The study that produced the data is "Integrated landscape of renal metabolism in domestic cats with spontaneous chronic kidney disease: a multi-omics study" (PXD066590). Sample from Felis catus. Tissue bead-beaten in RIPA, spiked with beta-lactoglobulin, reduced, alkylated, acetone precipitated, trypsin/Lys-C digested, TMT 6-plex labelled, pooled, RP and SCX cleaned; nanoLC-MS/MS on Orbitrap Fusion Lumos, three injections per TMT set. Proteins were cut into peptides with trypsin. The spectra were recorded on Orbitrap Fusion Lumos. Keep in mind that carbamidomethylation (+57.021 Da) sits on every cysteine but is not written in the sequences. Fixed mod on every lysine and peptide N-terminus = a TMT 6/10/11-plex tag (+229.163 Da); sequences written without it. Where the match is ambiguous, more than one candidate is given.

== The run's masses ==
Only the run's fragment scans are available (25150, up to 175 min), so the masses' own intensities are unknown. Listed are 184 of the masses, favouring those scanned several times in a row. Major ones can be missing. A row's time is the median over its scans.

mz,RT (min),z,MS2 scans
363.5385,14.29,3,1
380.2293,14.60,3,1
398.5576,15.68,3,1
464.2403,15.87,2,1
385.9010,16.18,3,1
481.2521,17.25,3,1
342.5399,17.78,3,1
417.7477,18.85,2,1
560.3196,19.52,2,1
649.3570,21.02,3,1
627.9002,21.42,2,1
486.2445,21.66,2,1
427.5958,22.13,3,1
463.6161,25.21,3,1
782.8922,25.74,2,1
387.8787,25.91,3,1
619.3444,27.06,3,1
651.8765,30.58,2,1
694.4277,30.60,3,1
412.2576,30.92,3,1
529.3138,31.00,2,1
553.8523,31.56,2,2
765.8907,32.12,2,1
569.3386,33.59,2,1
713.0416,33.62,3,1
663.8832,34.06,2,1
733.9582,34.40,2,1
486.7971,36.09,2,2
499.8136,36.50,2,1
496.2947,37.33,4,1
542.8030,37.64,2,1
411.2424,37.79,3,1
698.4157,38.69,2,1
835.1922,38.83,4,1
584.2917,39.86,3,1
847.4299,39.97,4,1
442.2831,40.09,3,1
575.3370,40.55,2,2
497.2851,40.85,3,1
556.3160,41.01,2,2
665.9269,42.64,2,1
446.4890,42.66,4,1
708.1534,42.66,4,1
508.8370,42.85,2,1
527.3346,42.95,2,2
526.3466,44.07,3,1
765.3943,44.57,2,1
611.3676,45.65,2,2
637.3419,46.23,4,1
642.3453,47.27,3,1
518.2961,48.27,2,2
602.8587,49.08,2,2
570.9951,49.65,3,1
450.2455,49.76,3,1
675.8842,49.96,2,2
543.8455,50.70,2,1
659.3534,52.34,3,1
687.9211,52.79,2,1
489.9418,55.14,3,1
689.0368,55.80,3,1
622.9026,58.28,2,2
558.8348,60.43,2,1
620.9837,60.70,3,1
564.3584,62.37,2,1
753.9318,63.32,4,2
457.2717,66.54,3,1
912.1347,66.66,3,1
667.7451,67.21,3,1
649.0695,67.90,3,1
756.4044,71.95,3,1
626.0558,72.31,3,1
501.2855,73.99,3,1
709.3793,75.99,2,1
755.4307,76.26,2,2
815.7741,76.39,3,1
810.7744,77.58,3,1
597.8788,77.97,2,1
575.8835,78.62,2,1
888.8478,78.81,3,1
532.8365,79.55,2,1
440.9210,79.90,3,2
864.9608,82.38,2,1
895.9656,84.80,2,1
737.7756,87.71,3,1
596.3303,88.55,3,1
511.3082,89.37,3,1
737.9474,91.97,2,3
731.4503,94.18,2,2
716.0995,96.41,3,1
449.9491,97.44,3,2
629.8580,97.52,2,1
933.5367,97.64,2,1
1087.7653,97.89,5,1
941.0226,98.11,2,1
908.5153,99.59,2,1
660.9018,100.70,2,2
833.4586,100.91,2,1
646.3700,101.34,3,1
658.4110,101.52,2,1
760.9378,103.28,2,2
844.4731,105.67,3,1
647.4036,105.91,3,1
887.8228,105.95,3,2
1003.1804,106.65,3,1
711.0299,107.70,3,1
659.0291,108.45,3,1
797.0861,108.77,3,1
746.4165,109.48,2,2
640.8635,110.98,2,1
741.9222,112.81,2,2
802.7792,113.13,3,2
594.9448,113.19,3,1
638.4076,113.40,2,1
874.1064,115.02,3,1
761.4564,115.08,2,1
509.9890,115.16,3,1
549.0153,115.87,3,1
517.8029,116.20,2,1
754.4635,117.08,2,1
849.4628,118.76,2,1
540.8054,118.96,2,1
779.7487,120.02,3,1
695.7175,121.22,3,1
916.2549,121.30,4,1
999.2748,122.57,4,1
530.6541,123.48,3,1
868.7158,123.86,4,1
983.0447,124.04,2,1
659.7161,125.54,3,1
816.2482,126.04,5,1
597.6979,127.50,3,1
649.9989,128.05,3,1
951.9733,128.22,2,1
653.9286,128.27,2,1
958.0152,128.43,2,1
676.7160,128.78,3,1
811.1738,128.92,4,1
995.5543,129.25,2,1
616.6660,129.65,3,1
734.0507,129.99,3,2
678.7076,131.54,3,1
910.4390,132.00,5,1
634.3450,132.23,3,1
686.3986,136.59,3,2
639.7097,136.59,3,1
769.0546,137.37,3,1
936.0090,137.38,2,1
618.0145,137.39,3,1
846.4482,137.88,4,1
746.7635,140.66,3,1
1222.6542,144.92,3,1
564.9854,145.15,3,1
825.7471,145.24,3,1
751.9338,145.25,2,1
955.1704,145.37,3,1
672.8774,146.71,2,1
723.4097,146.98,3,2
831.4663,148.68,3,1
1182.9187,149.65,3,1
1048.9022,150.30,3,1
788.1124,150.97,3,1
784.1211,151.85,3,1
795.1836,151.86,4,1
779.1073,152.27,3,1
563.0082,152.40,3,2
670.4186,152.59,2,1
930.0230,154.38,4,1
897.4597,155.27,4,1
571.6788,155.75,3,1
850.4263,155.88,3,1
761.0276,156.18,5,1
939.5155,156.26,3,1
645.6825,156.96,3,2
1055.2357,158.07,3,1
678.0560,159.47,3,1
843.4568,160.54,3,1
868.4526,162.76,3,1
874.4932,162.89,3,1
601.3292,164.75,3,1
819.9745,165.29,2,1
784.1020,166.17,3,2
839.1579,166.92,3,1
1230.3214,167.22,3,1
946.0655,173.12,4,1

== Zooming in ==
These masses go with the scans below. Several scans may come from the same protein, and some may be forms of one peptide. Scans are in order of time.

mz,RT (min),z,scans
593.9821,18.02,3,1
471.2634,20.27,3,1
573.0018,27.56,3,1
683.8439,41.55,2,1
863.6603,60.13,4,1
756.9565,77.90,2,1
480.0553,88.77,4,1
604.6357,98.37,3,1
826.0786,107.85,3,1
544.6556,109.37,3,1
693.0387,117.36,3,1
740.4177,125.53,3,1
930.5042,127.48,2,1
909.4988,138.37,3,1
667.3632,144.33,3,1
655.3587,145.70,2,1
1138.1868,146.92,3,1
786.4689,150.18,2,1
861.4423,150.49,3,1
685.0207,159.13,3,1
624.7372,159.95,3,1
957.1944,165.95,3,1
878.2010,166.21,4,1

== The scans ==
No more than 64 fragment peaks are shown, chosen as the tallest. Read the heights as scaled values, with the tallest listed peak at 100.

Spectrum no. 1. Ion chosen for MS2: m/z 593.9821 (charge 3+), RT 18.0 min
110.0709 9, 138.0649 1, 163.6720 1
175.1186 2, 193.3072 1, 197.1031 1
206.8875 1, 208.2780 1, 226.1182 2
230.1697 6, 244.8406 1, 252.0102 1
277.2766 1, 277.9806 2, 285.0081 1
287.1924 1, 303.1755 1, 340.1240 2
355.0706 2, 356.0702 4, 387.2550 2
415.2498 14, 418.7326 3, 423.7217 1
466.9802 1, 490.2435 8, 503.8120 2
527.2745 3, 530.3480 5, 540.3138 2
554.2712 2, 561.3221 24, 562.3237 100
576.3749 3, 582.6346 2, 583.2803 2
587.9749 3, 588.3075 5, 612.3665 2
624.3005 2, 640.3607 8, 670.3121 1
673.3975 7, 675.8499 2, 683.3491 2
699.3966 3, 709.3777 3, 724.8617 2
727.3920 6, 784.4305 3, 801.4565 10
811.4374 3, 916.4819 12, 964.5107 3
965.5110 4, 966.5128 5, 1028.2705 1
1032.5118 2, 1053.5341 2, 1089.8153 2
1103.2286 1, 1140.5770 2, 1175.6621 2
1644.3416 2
Peptide: GQPQSHDQGTLVQR [0.99]
From: PDZ and LIM domain 5 (PDLIM5, A0ABI7XXG6)
Assigned peaks:
175.1186: y1
303.1755: y2
673.3975: y6
801.4565: y7
916.4819: y8
1053.5341: y9
527.2745: y9^2
1140.5770: y10
683.3491: y12^2
287.1924: b1
415.2498: b2
640.3607: b4
727.3920: b5
490.2435: b7^2
554.2712: b8^2
784.4305: y7-17
709.3777: b5-18
423.7217: b6-18^2
624.3005: b10-18^2
387.2550: a2
612.3665: a4
699.3966: a5
587.9749: prec-18^3
588.3075: prec-17^3
340.1240: internal SHD
110.0709: imm H
230.1697: intact tag

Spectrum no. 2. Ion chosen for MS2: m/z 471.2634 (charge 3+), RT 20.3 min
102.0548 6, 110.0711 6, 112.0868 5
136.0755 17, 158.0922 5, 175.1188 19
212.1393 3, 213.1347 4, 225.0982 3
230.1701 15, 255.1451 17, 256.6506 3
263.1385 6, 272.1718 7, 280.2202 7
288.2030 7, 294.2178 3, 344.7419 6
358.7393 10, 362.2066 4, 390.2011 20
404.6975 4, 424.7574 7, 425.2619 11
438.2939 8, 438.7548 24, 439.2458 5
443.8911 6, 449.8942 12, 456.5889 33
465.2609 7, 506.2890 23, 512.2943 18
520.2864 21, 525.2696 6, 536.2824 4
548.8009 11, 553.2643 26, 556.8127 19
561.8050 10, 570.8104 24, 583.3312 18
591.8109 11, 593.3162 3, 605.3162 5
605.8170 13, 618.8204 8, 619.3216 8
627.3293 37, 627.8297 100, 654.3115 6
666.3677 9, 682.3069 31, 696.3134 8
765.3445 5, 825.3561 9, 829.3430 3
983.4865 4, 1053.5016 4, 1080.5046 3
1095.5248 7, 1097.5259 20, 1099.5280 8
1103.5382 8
Peptide: KECYTPR [0.99]
From: Sodium/glucose cotransporter 1 (ATP7B, A0ABI7XSU8)
Assigned peaks:
175.1188: y1
272.1718: y2
536.2824: y4
696.3134: y5
825.3561: y6
294.2178: b1^2
358.7393: b2^2
438.7548: b3^2
520.2864: b4^2
570.8104: b5^2
158.0922: y1-17
255.1451: y2-17
561.8050: b5-18^2
465.2609: prec-18^3
102.0548: imm E
112.0868: imm R-17
136.0755: imm Y
230.1701: intact tag

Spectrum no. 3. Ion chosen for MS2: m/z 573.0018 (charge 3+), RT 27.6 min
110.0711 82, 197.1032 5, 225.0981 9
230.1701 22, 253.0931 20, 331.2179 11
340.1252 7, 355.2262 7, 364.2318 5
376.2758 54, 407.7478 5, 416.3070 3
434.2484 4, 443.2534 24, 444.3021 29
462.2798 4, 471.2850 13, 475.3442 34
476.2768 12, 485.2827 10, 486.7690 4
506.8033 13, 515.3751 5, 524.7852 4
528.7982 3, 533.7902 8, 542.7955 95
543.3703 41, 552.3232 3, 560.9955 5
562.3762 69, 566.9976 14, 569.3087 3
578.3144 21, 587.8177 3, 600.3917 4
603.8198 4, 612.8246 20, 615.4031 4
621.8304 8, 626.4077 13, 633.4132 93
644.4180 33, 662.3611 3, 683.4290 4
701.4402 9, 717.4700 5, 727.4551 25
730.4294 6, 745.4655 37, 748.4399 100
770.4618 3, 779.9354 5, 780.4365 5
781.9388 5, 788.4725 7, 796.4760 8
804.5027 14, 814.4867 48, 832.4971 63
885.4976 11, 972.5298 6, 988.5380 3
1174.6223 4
Peptide: TLVTTSHDASVK [0.99]
From: WD repeat domain 1 (WDR1, A0ABI7ZXA9)
Assigned peaks:
376.2758: y1
475.3442: y2
562.3762: y3
633.4132: y4
748.4399: y5
885.4976: y6
443.2534: y6^2
972.5298: y7
486.7690: y7^2
1174.6223: y9
587.8177: y9^2
331.2179: b1
444.3021: b2
543.3703: b3
644.4180: b4
745.4655: b5
832.4971: b6
485.2827: b7^2
542.7955: b8^2
578.3144: b9^2
621.8304: b10^2
615.4031: y4-18
730.4294: y5-18
434.2484: y6-18^2
626.4077: b4-18
727.4551: b5-18
814.4867: b6-18
476.2768: b7-18^2
533.7902: b8-18^2
569.3087: b9-18^2
612.8246: b10-18^2
662.3611: b11-18^2
416.3070: a2
515.3751: a3
717.4700: a5
804.5027: a6
566.9976: prec-18^3
197.1032: internal SH-28
225.0981: internal SH
253.0931: internal HD
340.1252: internal SHD
110.0711: imm H
230.1701: intact tag

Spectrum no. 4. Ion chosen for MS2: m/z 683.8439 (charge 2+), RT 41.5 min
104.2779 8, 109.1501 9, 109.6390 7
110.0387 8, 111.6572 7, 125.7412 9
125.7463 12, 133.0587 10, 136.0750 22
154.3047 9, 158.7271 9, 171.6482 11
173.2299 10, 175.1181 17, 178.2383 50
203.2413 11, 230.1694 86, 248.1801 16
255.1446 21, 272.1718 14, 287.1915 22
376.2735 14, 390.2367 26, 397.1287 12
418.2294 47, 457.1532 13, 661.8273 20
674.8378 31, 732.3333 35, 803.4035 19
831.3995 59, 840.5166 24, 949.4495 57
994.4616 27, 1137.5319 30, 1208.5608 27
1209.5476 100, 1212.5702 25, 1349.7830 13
Peptide: GMPCGVYTPR [0.99]
From: Insulin-like growth factor-binding protein 4 (IGFBP4, A0ABI7ZTT4)
Assigned peaks:
175.1181: y1
272.1718: y2
949.4495: y8
287.1915: b1
418.2294: b2
732.3333: b5
831.3995: b6
994.4616: b7
255.1446: y2-17
390.2367: a2
803.4035: a6
674.8378: prec-18^2
136.0750: imm Y
230.1694: intact tag

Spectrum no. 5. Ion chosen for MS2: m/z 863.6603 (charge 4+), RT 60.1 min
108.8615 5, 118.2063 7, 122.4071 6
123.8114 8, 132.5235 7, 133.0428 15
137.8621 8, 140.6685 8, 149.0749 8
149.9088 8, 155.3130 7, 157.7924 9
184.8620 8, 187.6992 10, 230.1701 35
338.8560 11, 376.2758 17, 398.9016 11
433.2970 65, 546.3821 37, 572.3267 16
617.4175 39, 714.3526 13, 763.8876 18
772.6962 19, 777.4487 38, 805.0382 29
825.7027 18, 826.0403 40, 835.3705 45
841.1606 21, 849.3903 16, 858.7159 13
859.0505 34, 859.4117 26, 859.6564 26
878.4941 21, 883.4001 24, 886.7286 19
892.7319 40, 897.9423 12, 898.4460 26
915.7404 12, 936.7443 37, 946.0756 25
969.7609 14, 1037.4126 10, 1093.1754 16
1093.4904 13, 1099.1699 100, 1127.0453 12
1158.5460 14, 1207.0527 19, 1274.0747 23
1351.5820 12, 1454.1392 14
Peptide: CRPPVGCEELVREPGCGCCATCALGK [0.90]
From: Insulin-like growth factor-binding protein 4 (IGFBP4, A0ABI7ZTT4)
Assigned peaks:
376.2758: y1
433.2970: y2
546.3821: y3
617.4175: y4
777.4487: y5
878.4941: y6
714.3526: b10^2
763.8876: b11^2
858.7159: b20^3
897.9423: b13-17^2
859.4117: prec-17^4
133.0428: imm C(cam)
230.1701: intact tag
859.0505: b20^3 iso1
859.6564: prec-17^4 iso1

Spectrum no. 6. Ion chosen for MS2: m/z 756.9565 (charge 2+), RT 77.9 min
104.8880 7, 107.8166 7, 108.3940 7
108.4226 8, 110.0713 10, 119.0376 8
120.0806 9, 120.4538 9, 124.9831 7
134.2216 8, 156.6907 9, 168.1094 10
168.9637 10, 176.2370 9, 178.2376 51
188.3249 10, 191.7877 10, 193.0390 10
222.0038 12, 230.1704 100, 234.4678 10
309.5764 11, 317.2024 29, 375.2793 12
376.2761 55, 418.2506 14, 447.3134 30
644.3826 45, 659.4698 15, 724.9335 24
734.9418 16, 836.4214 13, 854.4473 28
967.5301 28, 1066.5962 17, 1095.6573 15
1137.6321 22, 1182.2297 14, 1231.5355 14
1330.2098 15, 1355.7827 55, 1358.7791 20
Peptide: STFTSTIVAK [0.99]
From: Major facilitator superfamily (MFS) profile domain-containing protein (SLC22A12, A0ABI7ZDX3)
Assigned peaks:
376.2761: y1
447.3134: y2
659.4698: y4
1095.6573: y8
317.2024: b1
418.2506: b2
854.4473: b6
967.5301: b7
1066.5962: b8
1137.6321: b9
120.0806: imm F
230.1704: intact tag

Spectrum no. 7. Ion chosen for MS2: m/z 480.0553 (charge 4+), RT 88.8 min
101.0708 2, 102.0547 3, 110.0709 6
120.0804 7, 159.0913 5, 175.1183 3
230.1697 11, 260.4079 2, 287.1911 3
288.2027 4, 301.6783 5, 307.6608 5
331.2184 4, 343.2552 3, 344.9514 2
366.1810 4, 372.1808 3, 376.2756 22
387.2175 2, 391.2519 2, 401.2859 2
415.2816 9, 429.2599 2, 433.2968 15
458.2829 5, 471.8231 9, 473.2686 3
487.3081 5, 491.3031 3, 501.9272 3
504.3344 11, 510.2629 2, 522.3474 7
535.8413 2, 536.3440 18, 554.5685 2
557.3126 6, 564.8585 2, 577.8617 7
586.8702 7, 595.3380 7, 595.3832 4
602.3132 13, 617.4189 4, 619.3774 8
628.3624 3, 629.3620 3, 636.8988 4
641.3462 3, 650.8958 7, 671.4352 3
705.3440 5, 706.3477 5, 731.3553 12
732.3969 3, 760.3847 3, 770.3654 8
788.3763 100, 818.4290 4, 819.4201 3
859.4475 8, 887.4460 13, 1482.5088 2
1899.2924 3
Peptide: LKEIETQLQK [0.99]
From: Cytochrome P450 family 27 subfamily A member 1 (CYP27A1, A0ABI7YWZ8)
Assigned peaks:
376.2756: y1
504.3344: y2
617.4189: y3
343.2552: b1
415.2816: b3^2
471.8231: b4^2
536.3440: b5^2
586.8702: b6^2
650.8958: b7^2
487.3081: y2-17
577.8617: b6-18^2
101.0708: imm Q
102.0547: imm E
230.1697: intact tag

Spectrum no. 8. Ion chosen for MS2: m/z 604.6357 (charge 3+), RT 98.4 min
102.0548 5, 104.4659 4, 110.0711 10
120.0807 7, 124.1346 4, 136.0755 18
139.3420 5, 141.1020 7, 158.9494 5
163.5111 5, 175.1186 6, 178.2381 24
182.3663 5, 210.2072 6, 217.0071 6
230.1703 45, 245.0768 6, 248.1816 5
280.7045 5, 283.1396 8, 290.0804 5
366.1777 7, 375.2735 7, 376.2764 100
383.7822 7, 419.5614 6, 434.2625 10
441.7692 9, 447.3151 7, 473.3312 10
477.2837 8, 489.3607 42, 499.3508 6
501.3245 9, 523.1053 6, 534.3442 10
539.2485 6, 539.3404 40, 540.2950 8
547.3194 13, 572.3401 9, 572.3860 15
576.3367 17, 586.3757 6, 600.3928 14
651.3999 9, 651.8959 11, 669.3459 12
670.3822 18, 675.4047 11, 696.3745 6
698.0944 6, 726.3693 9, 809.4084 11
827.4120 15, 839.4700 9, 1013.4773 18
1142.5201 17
Peptide: FYEGTADEMYK [0.99]
From: Hydroxyacylglutathione hydrolase, mitochondrial (IGFALS, A0ABI7WDT4)
Assigned peaks:
376.2764: y1
539.3404: y2
670.3822: y3
540.2950: b2
669.3459: b3
726.3693: b4
827.4120: b5
1013.4773: b7
1142.5201: b8
809.4084: b5-18
102.0548: imm E
120.0807: imm F
136.0755: imm Y
230.1703: intact tag

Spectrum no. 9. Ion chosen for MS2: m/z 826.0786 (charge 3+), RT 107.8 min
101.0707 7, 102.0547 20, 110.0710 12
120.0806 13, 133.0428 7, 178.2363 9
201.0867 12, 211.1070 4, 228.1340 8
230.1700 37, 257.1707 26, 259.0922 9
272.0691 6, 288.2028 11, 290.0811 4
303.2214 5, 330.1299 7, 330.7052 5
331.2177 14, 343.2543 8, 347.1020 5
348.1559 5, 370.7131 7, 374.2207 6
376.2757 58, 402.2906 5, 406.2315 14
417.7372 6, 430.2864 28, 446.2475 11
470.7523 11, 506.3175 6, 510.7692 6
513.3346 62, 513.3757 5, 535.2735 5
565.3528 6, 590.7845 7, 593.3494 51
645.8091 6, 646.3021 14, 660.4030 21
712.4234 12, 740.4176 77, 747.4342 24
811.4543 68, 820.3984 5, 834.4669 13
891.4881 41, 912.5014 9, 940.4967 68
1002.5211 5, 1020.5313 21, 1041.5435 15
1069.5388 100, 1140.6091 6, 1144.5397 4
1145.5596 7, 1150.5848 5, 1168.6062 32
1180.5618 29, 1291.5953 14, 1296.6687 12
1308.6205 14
Peptide: TVYFAEEVQCEGSSFHK [0.99]
From: Cysteine and glycine-rich protein 1 (CSRP1, A0ABI7W8H2)
Assigned peaks:
376.2757: y1
513.3346: y2
257.1707: y2^2
660.4030: y3
330.7052: y3^2
747.4342: y4
374.2207: y4^2
834.4669: y5
417.7372: y5^2
891.4881: y6
446.2475: y6^2
1020.5313: y7
510.7692: y7^2
1180.5618: y8
590.7845: y8^2
1308.6205: y9
331.2177: b1
430.2864: b2
593.3494: b3
740.4176: b4
811.4543: b5
940.4967: b6
1069.5388: b7
1168.6062: b8
1296.6687: b9
1002.5211: y7-18
1291.5953: y9-17
645.8091: y9-18^2
646.3021: y9-17^2
303.2214: a1
402.2906: a2
565.3528: a3
712.4234: a4
912.5014: a6
1041.5435: a7
1140.6091: a8
820.3984: prec-17^3
201.0867: internal AE
228.1340: internal VQ
259.0922: internal EE
272.0691: internal CE-18
290.0811: internal CE
330.1299: internal AEE
347.1020: internal CEG
348.1559: internal FAE
101.0707: imm Q
102.0547: imm E
110.0710: imm H
120.0806: imm F
133.0428: imm C(cam)
230.1700: intact tag

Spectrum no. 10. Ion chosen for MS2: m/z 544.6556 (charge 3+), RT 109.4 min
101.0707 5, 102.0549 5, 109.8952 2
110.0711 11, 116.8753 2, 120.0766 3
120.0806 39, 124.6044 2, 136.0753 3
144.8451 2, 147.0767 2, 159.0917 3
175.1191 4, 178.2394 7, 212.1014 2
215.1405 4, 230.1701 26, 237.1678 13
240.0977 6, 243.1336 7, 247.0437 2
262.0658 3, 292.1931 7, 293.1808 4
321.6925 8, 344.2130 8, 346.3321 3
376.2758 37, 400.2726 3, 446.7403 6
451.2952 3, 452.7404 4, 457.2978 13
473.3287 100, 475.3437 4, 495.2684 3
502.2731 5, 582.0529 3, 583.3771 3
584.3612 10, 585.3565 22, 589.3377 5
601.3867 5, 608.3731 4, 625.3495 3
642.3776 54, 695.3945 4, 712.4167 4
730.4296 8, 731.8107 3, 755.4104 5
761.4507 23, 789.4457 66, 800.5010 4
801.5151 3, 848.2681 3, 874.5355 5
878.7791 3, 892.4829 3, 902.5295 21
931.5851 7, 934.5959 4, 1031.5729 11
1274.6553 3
Peptide: NLQGFLEQPK [0.99]
From: UBR-type domain-containing protein (UBR4, A0ABI7ZK53)
Assigned peaks:
376.2758: y1
473.3287: y2
237.1678: y2^2
601.3867: y3
730.4296: y4
344.2130: b1
457.2978: b2
585.3565: b3
642.3776: b4
789.4457: b5
902.5295: b6
1031.5729: b7
583.3771: y3-18
584.3612: y3-17
712.4167: y4-18
625.3495: b4-17
761.4507: a5
874.5355: a6
215.1405: internal LE-28
243.1336: internal LE
101.0707: imm Q
102.0549: imm E
120.0806: imm F
230.1701: intact tag

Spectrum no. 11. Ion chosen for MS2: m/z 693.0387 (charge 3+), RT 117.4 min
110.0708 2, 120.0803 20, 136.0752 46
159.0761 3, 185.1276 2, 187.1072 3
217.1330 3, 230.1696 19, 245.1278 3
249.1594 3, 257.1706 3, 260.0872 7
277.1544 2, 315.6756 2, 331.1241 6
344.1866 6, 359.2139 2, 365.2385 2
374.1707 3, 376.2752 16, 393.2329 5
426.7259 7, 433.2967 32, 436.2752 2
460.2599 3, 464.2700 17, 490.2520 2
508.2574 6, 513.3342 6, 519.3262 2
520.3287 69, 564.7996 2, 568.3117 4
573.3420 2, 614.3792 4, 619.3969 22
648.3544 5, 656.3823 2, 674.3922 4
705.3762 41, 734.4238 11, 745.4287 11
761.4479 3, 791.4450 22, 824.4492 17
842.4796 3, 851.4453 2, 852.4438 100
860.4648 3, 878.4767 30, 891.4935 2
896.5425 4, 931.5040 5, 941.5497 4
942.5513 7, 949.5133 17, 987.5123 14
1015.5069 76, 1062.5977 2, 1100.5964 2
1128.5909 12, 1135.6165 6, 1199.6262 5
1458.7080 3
Peptide: YAPSGFYIASGDVSGK [0.99]
From: WD repeat domain 1 (WDR1, A0ABI7ZXA9)
Assigned peaks:
376.2752: y1
433.2967: y2
520.3287: y3
619.3969: y4
734.4238: y5
791.4450: y6
878.4767: y7
949.5133: y8
1062.5977: y9
393.2329: b1
464.2700: b2
648.3544: b4
705.3762: b5
852.4438: b6
1015.5069: b7
1128.5909: b8
1199.6262: b9
1458.7080: b12
860.4648: y7-18
931.5040: y8-18
365.2385: a1
436.2752: a2
824.4492: a6
987.5123: a7
1100.5964: a8
159.0761: internal AS
185.1276: internal IA
187.1072: internal VS
249.1594: internal YI-28
260.0872: internal SGD
277.1544: internal YI
331.1241: internal ASGD
120.0803: imm F
136.0752: imm Y
230.1696: intact tag
Looks chimeric with: ETITAPVPFEFTHK, charge 3, m/z 692.39; its peaks: b2 460.2599, y2 513.3342, b3 573.3420, y3 614.3792, b4 674.3922, b5 745.4287, y4 761.4479, b6 842.4796, b7 941.5497

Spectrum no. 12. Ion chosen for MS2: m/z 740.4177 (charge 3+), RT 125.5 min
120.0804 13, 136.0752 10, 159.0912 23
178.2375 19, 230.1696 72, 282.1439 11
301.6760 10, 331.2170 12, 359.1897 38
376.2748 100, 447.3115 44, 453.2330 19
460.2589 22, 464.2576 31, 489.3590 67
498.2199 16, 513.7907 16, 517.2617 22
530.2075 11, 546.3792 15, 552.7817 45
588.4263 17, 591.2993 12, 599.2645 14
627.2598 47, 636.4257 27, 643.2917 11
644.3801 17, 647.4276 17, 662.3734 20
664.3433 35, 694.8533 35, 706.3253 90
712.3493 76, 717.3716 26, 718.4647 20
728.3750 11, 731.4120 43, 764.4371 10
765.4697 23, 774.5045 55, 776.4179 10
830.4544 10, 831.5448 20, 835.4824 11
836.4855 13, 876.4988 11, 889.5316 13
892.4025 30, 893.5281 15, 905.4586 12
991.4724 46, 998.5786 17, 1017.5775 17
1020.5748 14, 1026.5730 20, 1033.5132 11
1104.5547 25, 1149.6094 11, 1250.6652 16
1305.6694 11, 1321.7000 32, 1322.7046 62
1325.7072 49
Peptide: VSVM[Oxidation]GGEQAANVLATVAK [0.99]
From: methylcrotonoyl-CoA carboxylase (MCCC2, A0ABI8ABF5)
Assigned peaks:
376.2748: y1
447.3115: y2
546.3792: y3
647.4276: y4
718.4647: y5
831.5448: y6
662.3734: b4
776.4179: b6
905.4586: b7
1033.5132: b8
1104.5547: b9
230.1696: intact tag
Looks chimeric with: RTDDIPVWDQEFLK, charge 3, m/z 740.74; its peaks: y2 489.3590, y3 636.4257, b4 717.3716, y4 765.4697, b5 830.4544, y5 893.5281, b7 1026.5730

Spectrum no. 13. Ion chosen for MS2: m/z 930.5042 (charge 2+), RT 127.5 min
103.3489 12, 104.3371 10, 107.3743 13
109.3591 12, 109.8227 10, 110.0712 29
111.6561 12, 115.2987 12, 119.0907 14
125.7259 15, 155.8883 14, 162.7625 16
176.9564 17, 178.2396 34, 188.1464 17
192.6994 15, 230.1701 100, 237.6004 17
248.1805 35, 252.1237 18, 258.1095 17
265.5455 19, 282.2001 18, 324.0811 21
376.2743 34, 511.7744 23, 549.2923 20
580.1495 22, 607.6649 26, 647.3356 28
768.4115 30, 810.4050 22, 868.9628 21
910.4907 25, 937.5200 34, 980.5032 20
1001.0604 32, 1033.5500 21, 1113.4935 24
Peptide: NTMAYIGFVEEK [0.75]
From: PDZ and LIM domain 5 (PDLIM5, A0ABI7XXG6), if the peptide is right
Assigned peaks:
376.2743: y1
937.5200: y6
647.3356: b4
810.4050: b5
980.5032: b7
230.1701: intact tag

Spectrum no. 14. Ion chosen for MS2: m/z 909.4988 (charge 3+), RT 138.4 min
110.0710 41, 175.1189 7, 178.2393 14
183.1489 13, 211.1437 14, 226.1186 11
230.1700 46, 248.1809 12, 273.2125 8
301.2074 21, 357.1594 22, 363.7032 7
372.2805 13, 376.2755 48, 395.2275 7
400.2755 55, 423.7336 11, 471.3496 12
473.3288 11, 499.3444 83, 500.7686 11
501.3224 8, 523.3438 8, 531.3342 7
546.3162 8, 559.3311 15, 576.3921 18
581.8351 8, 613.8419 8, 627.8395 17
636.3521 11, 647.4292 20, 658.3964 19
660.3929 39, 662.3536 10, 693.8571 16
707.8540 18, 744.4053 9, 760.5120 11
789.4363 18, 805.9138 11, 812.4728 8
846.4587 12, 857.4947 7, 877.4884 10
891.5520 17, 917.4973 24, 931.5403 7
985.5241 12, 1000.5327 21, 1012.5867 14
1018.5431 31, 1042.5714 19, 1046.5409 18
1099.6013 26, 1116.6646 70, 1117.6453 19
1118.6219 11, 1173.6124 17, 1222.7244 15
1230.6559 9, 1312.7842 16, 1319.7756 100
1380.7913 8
Peptide: SLEVMGATVHCPVPQMIASLK [0.99]
From: Multifunctional fusion protein (A0ABI7X6W9)
Assigned peaks:
376.2755: y1
576.3921: y3
647.4292: y4
760.5120: y5
891.5520: y6
1116.6646: y8
1312.7842: y10
559.3311: b3
658.3964: b4
789.4363: b5
846.4587: b6
917.4973: b7
1018.5431: b8
627.8395: b10^2
707.8540: b11^2
805.9138: b13^2
471.3496: y2-18
1000.5327: b8-18
1099.6013: b9-18
531.3342: a3
357.1594: internal CPV
110.0710: imm H
230.1700: intact tag

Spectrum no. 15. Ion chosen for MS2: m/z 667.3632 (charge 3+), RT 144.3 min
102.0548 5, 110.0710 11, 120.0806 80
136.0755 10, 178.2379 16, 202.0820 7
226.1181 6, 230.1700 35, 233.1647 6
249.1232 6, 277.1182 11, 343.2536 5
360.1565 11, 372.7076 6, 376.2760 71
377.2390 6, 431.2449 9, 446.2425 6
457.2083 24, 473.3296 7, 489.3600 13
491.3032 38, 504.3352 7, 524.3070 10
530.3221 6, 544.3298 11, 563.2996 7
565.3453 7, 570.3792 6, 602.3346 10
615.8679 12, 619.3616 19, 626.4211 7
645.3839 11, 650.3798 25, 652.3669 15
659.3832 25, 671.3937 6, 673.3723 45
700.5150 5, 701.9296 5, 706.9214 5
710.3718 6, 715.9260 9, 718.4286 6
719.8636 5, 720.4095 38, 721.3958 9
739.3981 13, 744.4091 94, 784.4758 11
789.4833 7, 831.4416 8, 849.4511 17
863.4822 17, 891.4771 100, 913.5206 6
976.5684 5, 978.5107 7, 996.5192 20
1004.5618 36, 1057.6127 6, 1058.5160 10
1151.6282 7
Peptide: NSLEAFIFETQDK [0.99]
From: Hypoxia up-regulated protein 1 (HYOU1, A0ABI7ZPE1)
Assigned peaks:
376.2760: y1
491.3032: y2
619.3616: y3
720.4095: y4
849.4511: y5
996.5192: y6
431.2449: b2
544.3298: b3
673.3723: b4
744.4091: b5
891.4771: b6
1004.5618: b7
1151.6282: b8
602.3346: y3-17
831.4416: y5-18
978.5107: y6-18
863.4822: a6
976.5684: a7
249.1232: internal FE-28
277.1182: internal FE
102.0548: imm E
120.0806: imm F
230.1700: intact tag

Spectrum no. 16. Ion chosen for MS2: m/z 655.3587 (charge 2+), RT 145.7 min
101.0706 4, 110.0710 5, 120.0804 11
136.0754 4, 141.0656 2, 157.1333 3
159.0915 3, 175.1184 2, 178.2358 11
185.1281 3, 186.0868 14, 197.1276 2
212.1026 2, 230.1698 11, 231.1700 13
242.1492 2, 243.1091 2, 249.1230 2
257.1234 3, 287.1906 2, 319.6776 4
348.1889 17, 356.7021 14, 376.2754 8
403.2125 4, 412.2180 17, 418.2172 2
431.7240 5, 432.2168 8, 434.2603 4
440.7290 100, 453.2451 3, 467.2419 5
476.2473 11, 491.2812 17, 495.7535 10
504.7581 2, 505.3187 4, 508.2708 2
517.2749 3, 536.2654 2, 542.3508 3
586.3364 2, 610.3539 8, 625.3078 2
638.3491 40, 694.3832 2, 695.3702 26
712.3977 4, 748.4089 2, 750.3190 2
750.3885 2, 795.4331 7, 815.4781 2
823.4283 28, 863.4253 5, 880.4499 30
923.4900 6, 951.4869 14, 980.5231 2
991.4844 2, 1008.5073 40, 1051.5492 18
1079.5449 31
Peptide: GFGFGQGAGALV [0.99]
From: Cysteine and glycine-rich protein 1 (CSRP1, A0ABI7W8H2)
Assigned peaks:
231.1700: y2
287.1906: b1
434.2603: b2
491.2812: b3
638.3491: b4
695.3702: b5
823.4283: b6
880.4499: b7
951.4869: b8
1008.5073: b9
1079.5449: b10
863.4253: b7-17
991.4844: b9-17
610.3539: a4
795.4331: a6
923.4900: a8
1051.5492: a10
157.1333: internal AL-28
185.1281: internal AL
186.0868: internal GQ
242.1492: internal GAL
243.1091: internal GQG
257.1234: internal QGA
101.0706: imm Q
120.0804: imm F
230.1698: intact tag

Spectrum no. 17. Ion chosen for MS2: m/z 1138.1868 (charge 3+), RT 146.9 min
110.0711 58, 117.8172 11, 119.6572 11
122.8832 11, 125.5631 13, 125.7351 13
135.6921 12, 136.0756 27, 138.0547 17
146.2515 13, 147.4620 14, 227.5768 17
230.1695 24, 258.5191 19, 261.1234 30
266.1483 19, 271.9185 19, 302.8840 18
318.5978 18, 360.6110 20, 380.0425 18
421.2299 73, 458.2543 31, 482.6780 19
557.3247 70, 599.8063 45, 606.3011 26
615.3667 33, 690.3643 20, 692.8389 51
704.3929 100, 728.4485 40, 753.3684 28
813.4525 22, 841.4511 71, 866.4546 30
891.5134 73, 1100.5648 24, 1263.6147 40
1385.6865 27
Peptide: NNVFHLEDGEPYCETDYYALFGTICR [0.90]
From: PDZ and LIM domain 5 (PDLIM5, A0ABI7XXG6)
Assigned peaks:
606.3011: y5
753.3684: y6
866.4546: y7
1100.5648: y9
1263.6147: y10
458.2543: b2
557.3247: b3
704.3929: b4
841.4511: b5
421.2299: b5^2
599.8063: b8^2
692.8389: b10^2
813.4525: a5
261.1234: internal PY
110.0711: imm H
136.0756: imm Y
230.1695: intact tag

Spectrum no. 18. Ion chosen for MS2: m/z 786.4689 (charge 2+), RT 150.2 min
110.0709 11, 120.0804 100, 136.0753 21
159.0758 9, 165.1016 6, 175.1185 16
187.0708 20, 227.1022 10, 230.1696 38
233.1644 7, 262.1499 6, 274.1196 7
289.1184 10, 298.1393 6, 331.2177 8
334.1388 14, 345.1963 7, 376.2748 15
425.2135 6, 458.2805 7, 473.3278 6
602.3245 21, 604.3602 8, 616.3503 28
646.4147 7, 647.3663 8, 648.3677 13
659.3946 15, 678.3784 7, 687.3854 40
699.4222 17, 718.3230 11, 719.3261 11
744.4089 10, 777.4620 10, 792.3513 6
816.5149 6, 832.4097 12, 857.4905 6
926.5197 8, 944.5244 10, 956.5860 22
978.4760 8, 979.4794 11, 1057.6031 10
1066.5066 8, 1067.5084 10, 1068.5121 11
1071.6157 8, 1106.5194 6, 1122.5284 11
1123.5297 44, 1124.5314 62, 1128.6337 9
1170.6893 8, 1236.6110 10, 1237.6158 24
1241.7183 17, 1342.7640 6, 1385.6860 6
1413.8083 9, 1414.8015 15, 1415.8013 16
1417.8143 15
Peptide: TLGDQLSLLLGGR [0.99]
From: Mannose receptor C type 2 (MRC2, A0ABI7YSA7)
Assigned peaks:
175.1185: y1
956.5860: y9
1071.6157: y10
1128.6337: y11
1241.7183: y12
331.2177: b1
616.3503: b4
744.4089: b5
857.4905: b6
944.5244: b7
1057.6031: b8
1170.6893: b9
926.5197: b7-18
473.3278: a3
777.4620: prec-18^2
230.1696: intact tag

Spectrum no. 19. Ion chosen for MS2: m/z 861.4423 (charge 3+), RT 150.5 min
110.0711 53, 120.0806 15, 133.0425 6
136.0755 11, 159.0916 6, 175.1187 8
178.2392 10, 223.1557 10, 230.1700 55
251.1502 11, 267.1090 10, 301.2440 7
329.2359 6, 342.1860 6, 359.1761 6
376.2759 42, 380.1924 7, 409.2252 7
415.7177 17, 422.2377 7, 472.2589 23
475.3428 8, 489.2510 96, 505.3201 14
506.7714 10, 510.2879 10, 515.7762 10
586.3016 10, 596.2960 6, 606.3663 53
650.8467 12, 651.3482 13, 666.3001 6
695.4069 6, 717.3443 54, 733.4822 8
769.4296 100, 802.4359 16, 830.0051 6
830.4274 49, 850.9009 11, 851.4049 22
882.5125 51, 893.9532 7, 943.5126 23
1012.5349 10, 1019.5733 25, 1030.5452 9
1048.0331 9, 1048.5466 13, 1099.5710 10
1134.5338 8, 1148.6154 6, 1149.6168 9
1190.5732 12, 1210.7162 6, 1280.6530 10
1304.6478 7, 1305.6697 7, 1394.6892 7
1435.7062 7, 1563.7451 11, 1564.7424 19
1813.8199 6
Peptide: SGDPMILSCLMEHLYTEK [0.99]
From: Golgi apparatus protein 1 (GLG1, A0ABI7W0W0)
Assigned peaks:
376.2759: y1
505.3201: y2
606.3663: y3
769.4296: y4
882.5125: y5
1019.5733: y6
510.2879: y6^2
1148.6154: y7
489.2510: b3
586.3016: b4
717.3443: b5
830.4274: b6
943.5126: b7
1030.5452: b8
1190.5732: b9
1563.7451: b12
850.9009: b13^2
1012.5349: b8-18
802.4359: a6
223.1557: internal HL-28
251.1502: internal HL
267.1090: internal EH
342.1860: internal PMI
380.1924: internal EHL
110.0711: imm H
133.0425: imm C(cam)
136.0755: imm Y
230.1700: intact tag
1564.7424: b12 iso1

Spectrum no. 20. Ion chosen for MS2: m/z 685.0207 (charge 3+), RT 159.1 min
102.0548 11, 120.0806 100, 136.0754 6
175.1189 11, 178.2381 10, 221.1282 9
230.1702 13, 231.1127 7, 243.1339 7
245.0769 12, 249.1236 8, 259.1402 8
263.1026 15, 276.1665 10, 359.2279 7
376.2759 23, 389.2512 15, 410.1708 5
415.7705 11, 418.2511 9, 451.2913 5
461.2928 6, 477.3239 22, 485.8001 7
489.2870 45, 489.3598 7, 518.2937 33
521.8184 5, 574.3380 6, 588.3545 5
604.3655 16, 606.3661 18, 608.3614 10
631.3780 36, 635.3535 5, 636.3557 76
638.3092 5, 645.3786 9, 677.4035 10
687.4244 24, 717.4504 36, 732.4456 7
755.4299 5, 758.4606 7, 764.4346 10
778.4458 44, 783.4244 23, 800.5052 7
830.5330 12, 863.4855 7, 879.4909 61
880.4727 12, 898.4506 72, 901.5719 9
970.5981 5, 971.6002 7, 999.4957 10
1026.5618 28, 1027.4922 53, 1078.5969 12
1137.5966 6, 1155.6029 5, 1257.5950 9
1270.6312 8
Peptide: STAFFDEFTFLELTR [0.99]
From: Pantetheinase (VNN1, A0ABI7XA64)
Assigned peaks:
175.1189: y1
276.1665: y2
389.2512: y3
518.2937: y4
631.3780: y5
778.4458: y6
879.4909: y7
1026.5618: y8
1155.6029: y9
1270.6312: y10
418.2511: b2
489.2870: b3
636.3557: b4
783.4244: b5
898.4506: b6
1027.4922: b7
259.1402: y2-17
1137.5966: y9-18
1257.5950: b9-18
461.2928: a3
608.3614: a4
755.4299: a5
999.4957: a7
221.1282: internal FT-28
231.1127: internal FT-18
243.1339: internal LE
245.0769: internal DE
249.1236: internal FT
263.1026: internal FD
410.1708: internal FFD
102.0548: imm E
120.0806: imm F
230.1702: intact tag

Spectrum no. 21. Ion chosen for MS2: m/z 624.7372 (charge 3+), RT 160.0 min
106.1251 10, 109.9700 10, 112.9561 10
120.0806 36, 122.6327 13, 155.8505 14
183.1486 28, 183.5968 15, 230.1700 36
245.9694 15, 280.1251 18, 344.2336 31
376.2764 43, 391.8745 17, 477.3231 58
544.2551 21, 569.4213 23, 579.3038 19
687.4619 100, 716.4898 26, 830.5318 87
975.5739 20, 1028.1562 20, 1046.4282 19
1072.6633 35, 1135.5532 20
Peptide: ILIFNIEIPITK [0.99]
From: HBS1-like protein (HBS1L, A0ABI7X7N3)
Assigned peaks:
376.2764: y1
477.3231: y2
687.4619: y4
344.2336: y4^2
569.4213: b3
716.4898: b4
830.5318: b5
1072.6633: b7
120.0806: imm F
230.1700: intact tag

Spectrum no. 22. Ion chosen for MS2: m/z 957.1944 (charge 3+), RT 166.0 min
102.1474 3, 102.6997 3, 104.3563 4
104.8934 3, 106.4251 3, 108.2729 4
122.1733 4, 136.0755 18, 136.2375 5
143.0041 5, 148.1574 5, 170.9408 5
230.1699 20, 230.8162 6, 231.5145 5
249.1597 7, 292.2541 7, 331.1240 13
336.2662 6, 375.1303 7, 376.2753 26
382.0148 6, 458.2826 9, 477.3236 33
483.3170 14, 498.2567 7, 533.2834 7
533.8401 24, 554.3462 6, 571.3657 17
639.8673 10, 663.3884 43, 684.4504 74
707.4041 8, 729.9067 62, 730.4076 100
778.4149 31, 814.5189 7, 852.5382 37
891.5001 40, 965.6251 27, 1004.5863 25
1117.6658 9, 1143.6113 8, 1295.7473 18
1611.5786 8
Peptide: VELLPALTDNYMYLIIDGETK [0.99]
From: Hydroxyacylglutathione hydrolase, mitochondrial (IGFALS, A0ABI7WDT4)
Assigned peaks:
376.2753: y1
477.3236: y2
663.3884: y4
778.4149: y5
891.5001: y6
1004.5863: y7
1117.6658: y8
458.2826: b2
571.3657: b3
684.4504: b4
852.5382: b6
965.6251: b7
1295.7473: b10
331.1240: internal TDN
498.2567: internal PALTD
136.0755: imm Y
230.1699: intact tag

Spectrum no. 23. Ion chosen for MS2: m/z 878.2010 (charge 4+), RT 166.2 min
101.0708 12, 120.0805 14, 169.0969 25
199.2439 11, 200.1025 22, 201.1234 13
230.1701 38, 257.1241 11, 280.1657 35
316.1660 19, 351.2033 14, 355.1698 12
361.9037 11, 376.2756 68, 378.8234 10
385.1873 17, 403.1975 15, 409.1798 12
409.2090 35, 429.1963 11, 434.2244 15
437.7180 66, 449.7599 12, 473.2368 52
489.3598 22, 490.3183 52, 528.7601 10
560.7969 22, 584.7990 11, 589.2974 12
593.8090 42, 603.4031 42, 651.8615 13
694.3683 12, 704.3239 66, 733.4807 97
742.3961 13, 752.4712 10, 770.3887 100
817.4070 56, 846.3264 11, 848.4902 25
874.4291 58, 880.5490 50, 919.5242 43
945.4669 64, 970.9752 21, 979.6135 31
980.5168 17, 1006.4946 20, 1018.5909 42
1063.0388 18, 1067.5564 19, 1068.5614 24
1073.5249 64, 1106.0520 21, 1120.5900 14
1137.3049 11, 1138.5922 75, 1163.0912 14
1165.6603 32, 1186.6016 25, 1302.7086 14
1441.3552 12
Peptide: ACQDLGAQLLSLASYEEEHFVANMLNK [0.99]
From: Mannose receptor C type 2 (MRC2, A0ABI7YSA7)
Assigned peaks:
376.2756: y1
490.3183: y2
603.4031: y3
848.4902: y5
919.5242: y6
1018.5909: y7
1165.6603: y8
1302.7086: y9
651.8615: y9^2
1106.0520: y17^2
589.2974: b3
704.3239: b4
817.4070: b5
874.4291: b6
945.4669: b7
1073.5249: b8
1186.6016: b9
257.1241: internal GAQ
101.0708: imm Q
120.0805: imm F
230.1701: intact tag

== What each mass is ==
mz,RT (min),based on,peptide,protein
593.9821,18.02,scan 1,GQPQSHDQGTLVQR,PDLIM5
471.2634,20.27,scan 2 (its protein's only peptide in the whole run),KECYTPR,ATP7B (rests on one peptide)
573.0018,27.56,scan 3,TLVTTSHDASVK,WDR1
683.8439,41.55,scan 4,GMPCGVYTPR,IGFBP4
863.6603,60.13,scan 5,CRPPVGCEELVREPGCGCCATCALGK,IGFBP4
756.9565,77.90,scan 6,STFTSTIVAK,SLC22A12
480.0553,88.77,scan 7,LKEIETQLQK,CYP27A1
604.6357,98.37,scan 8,FYEGTADEMYK,IGFALS
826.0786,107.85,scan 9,TVYFAEEVQCEGSSFHK,CSRP1
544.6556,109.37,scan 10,NLQGFLEQPK,UBR4
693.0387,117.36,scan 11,YAPSGFYIASGDVSGK,WDR1
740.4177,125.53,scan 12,VSVM[Oxidation]GGEQAANVLATVAK,MCCC2
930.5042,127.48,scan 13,NTMAYIGFVEEK (uncertain),"PDLIM5, if the peptide is right"
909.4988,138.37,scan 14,SLEVMGATVHCPVPQMIASLK,Multifunctional fusion protein (A0ABI7X6W9)
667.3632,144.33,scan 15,NSLEAFIFETQDK,HYOU1
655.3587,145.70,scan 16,GFGFGQGAGALV,CSRP1
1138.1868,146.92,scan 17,NNVFHLEDGEPYCETDYYALFGTICR,PDLIM5
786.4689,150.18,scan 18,TLGDQLSLLLGGR,MRC2
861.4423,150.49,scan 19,SGDPMILSCLMEHLYTEK,GLG1
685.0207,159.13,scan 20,STAFFDEFTFLELTR,VNN1
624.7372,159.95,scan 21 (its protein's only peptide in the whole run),ILIFNIEIPITK,HBS1L (rests on one peptide)
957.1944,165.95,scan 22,VELLPALTDNYMYLIIDGETK,IGFALS
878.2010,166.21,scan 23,ACQDLGAQLLSLASYEEEHFVANMLNK,MRC2

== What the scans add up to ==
- Scans 1 and 17: 2 peptides of PDZ and LIM domain 5 (PDLIM5, A0ABI7XXG6). These scans cover residues 400-413 and 520-545 of its 634 residues. Scan 13 may belong here too.
- Scans 3 and 11: 2 peptides of WD repeat domain 1 (WDR1, A0ABI7ZXA9). These scans cover residues 66-81 and 589-600 of its 606 residues.
- Scans 4 and 5: 2 peptides of Insulin-like growth factor-binding protein 4 (IGFBP4, A0ABI7ZTT4). These scans cover residues 38-73 of its 261 residues.
- Scans 8 and 22: 2 peptides of Hydroxyacylglutathione hydrolase, mitochondrial (IGFALS, A0ABI7WDT4). These scans cover residues 52-72 and 193-203 of its 524 residues.
- Scans 9 and 16: 2 peptides of Cysteine and glycine-rich protein 1 (CSRP1, A0ABI7W8H2). These scans cover residues 70-86 and 233-244 of its 247 residues.
- Scans 18 and 23: 2 peptides of Mannose receptor C type 2 (MRC2, A0ABI7YSA7). These scans cover residues 128-140 and 706-732 of its 1483 residues.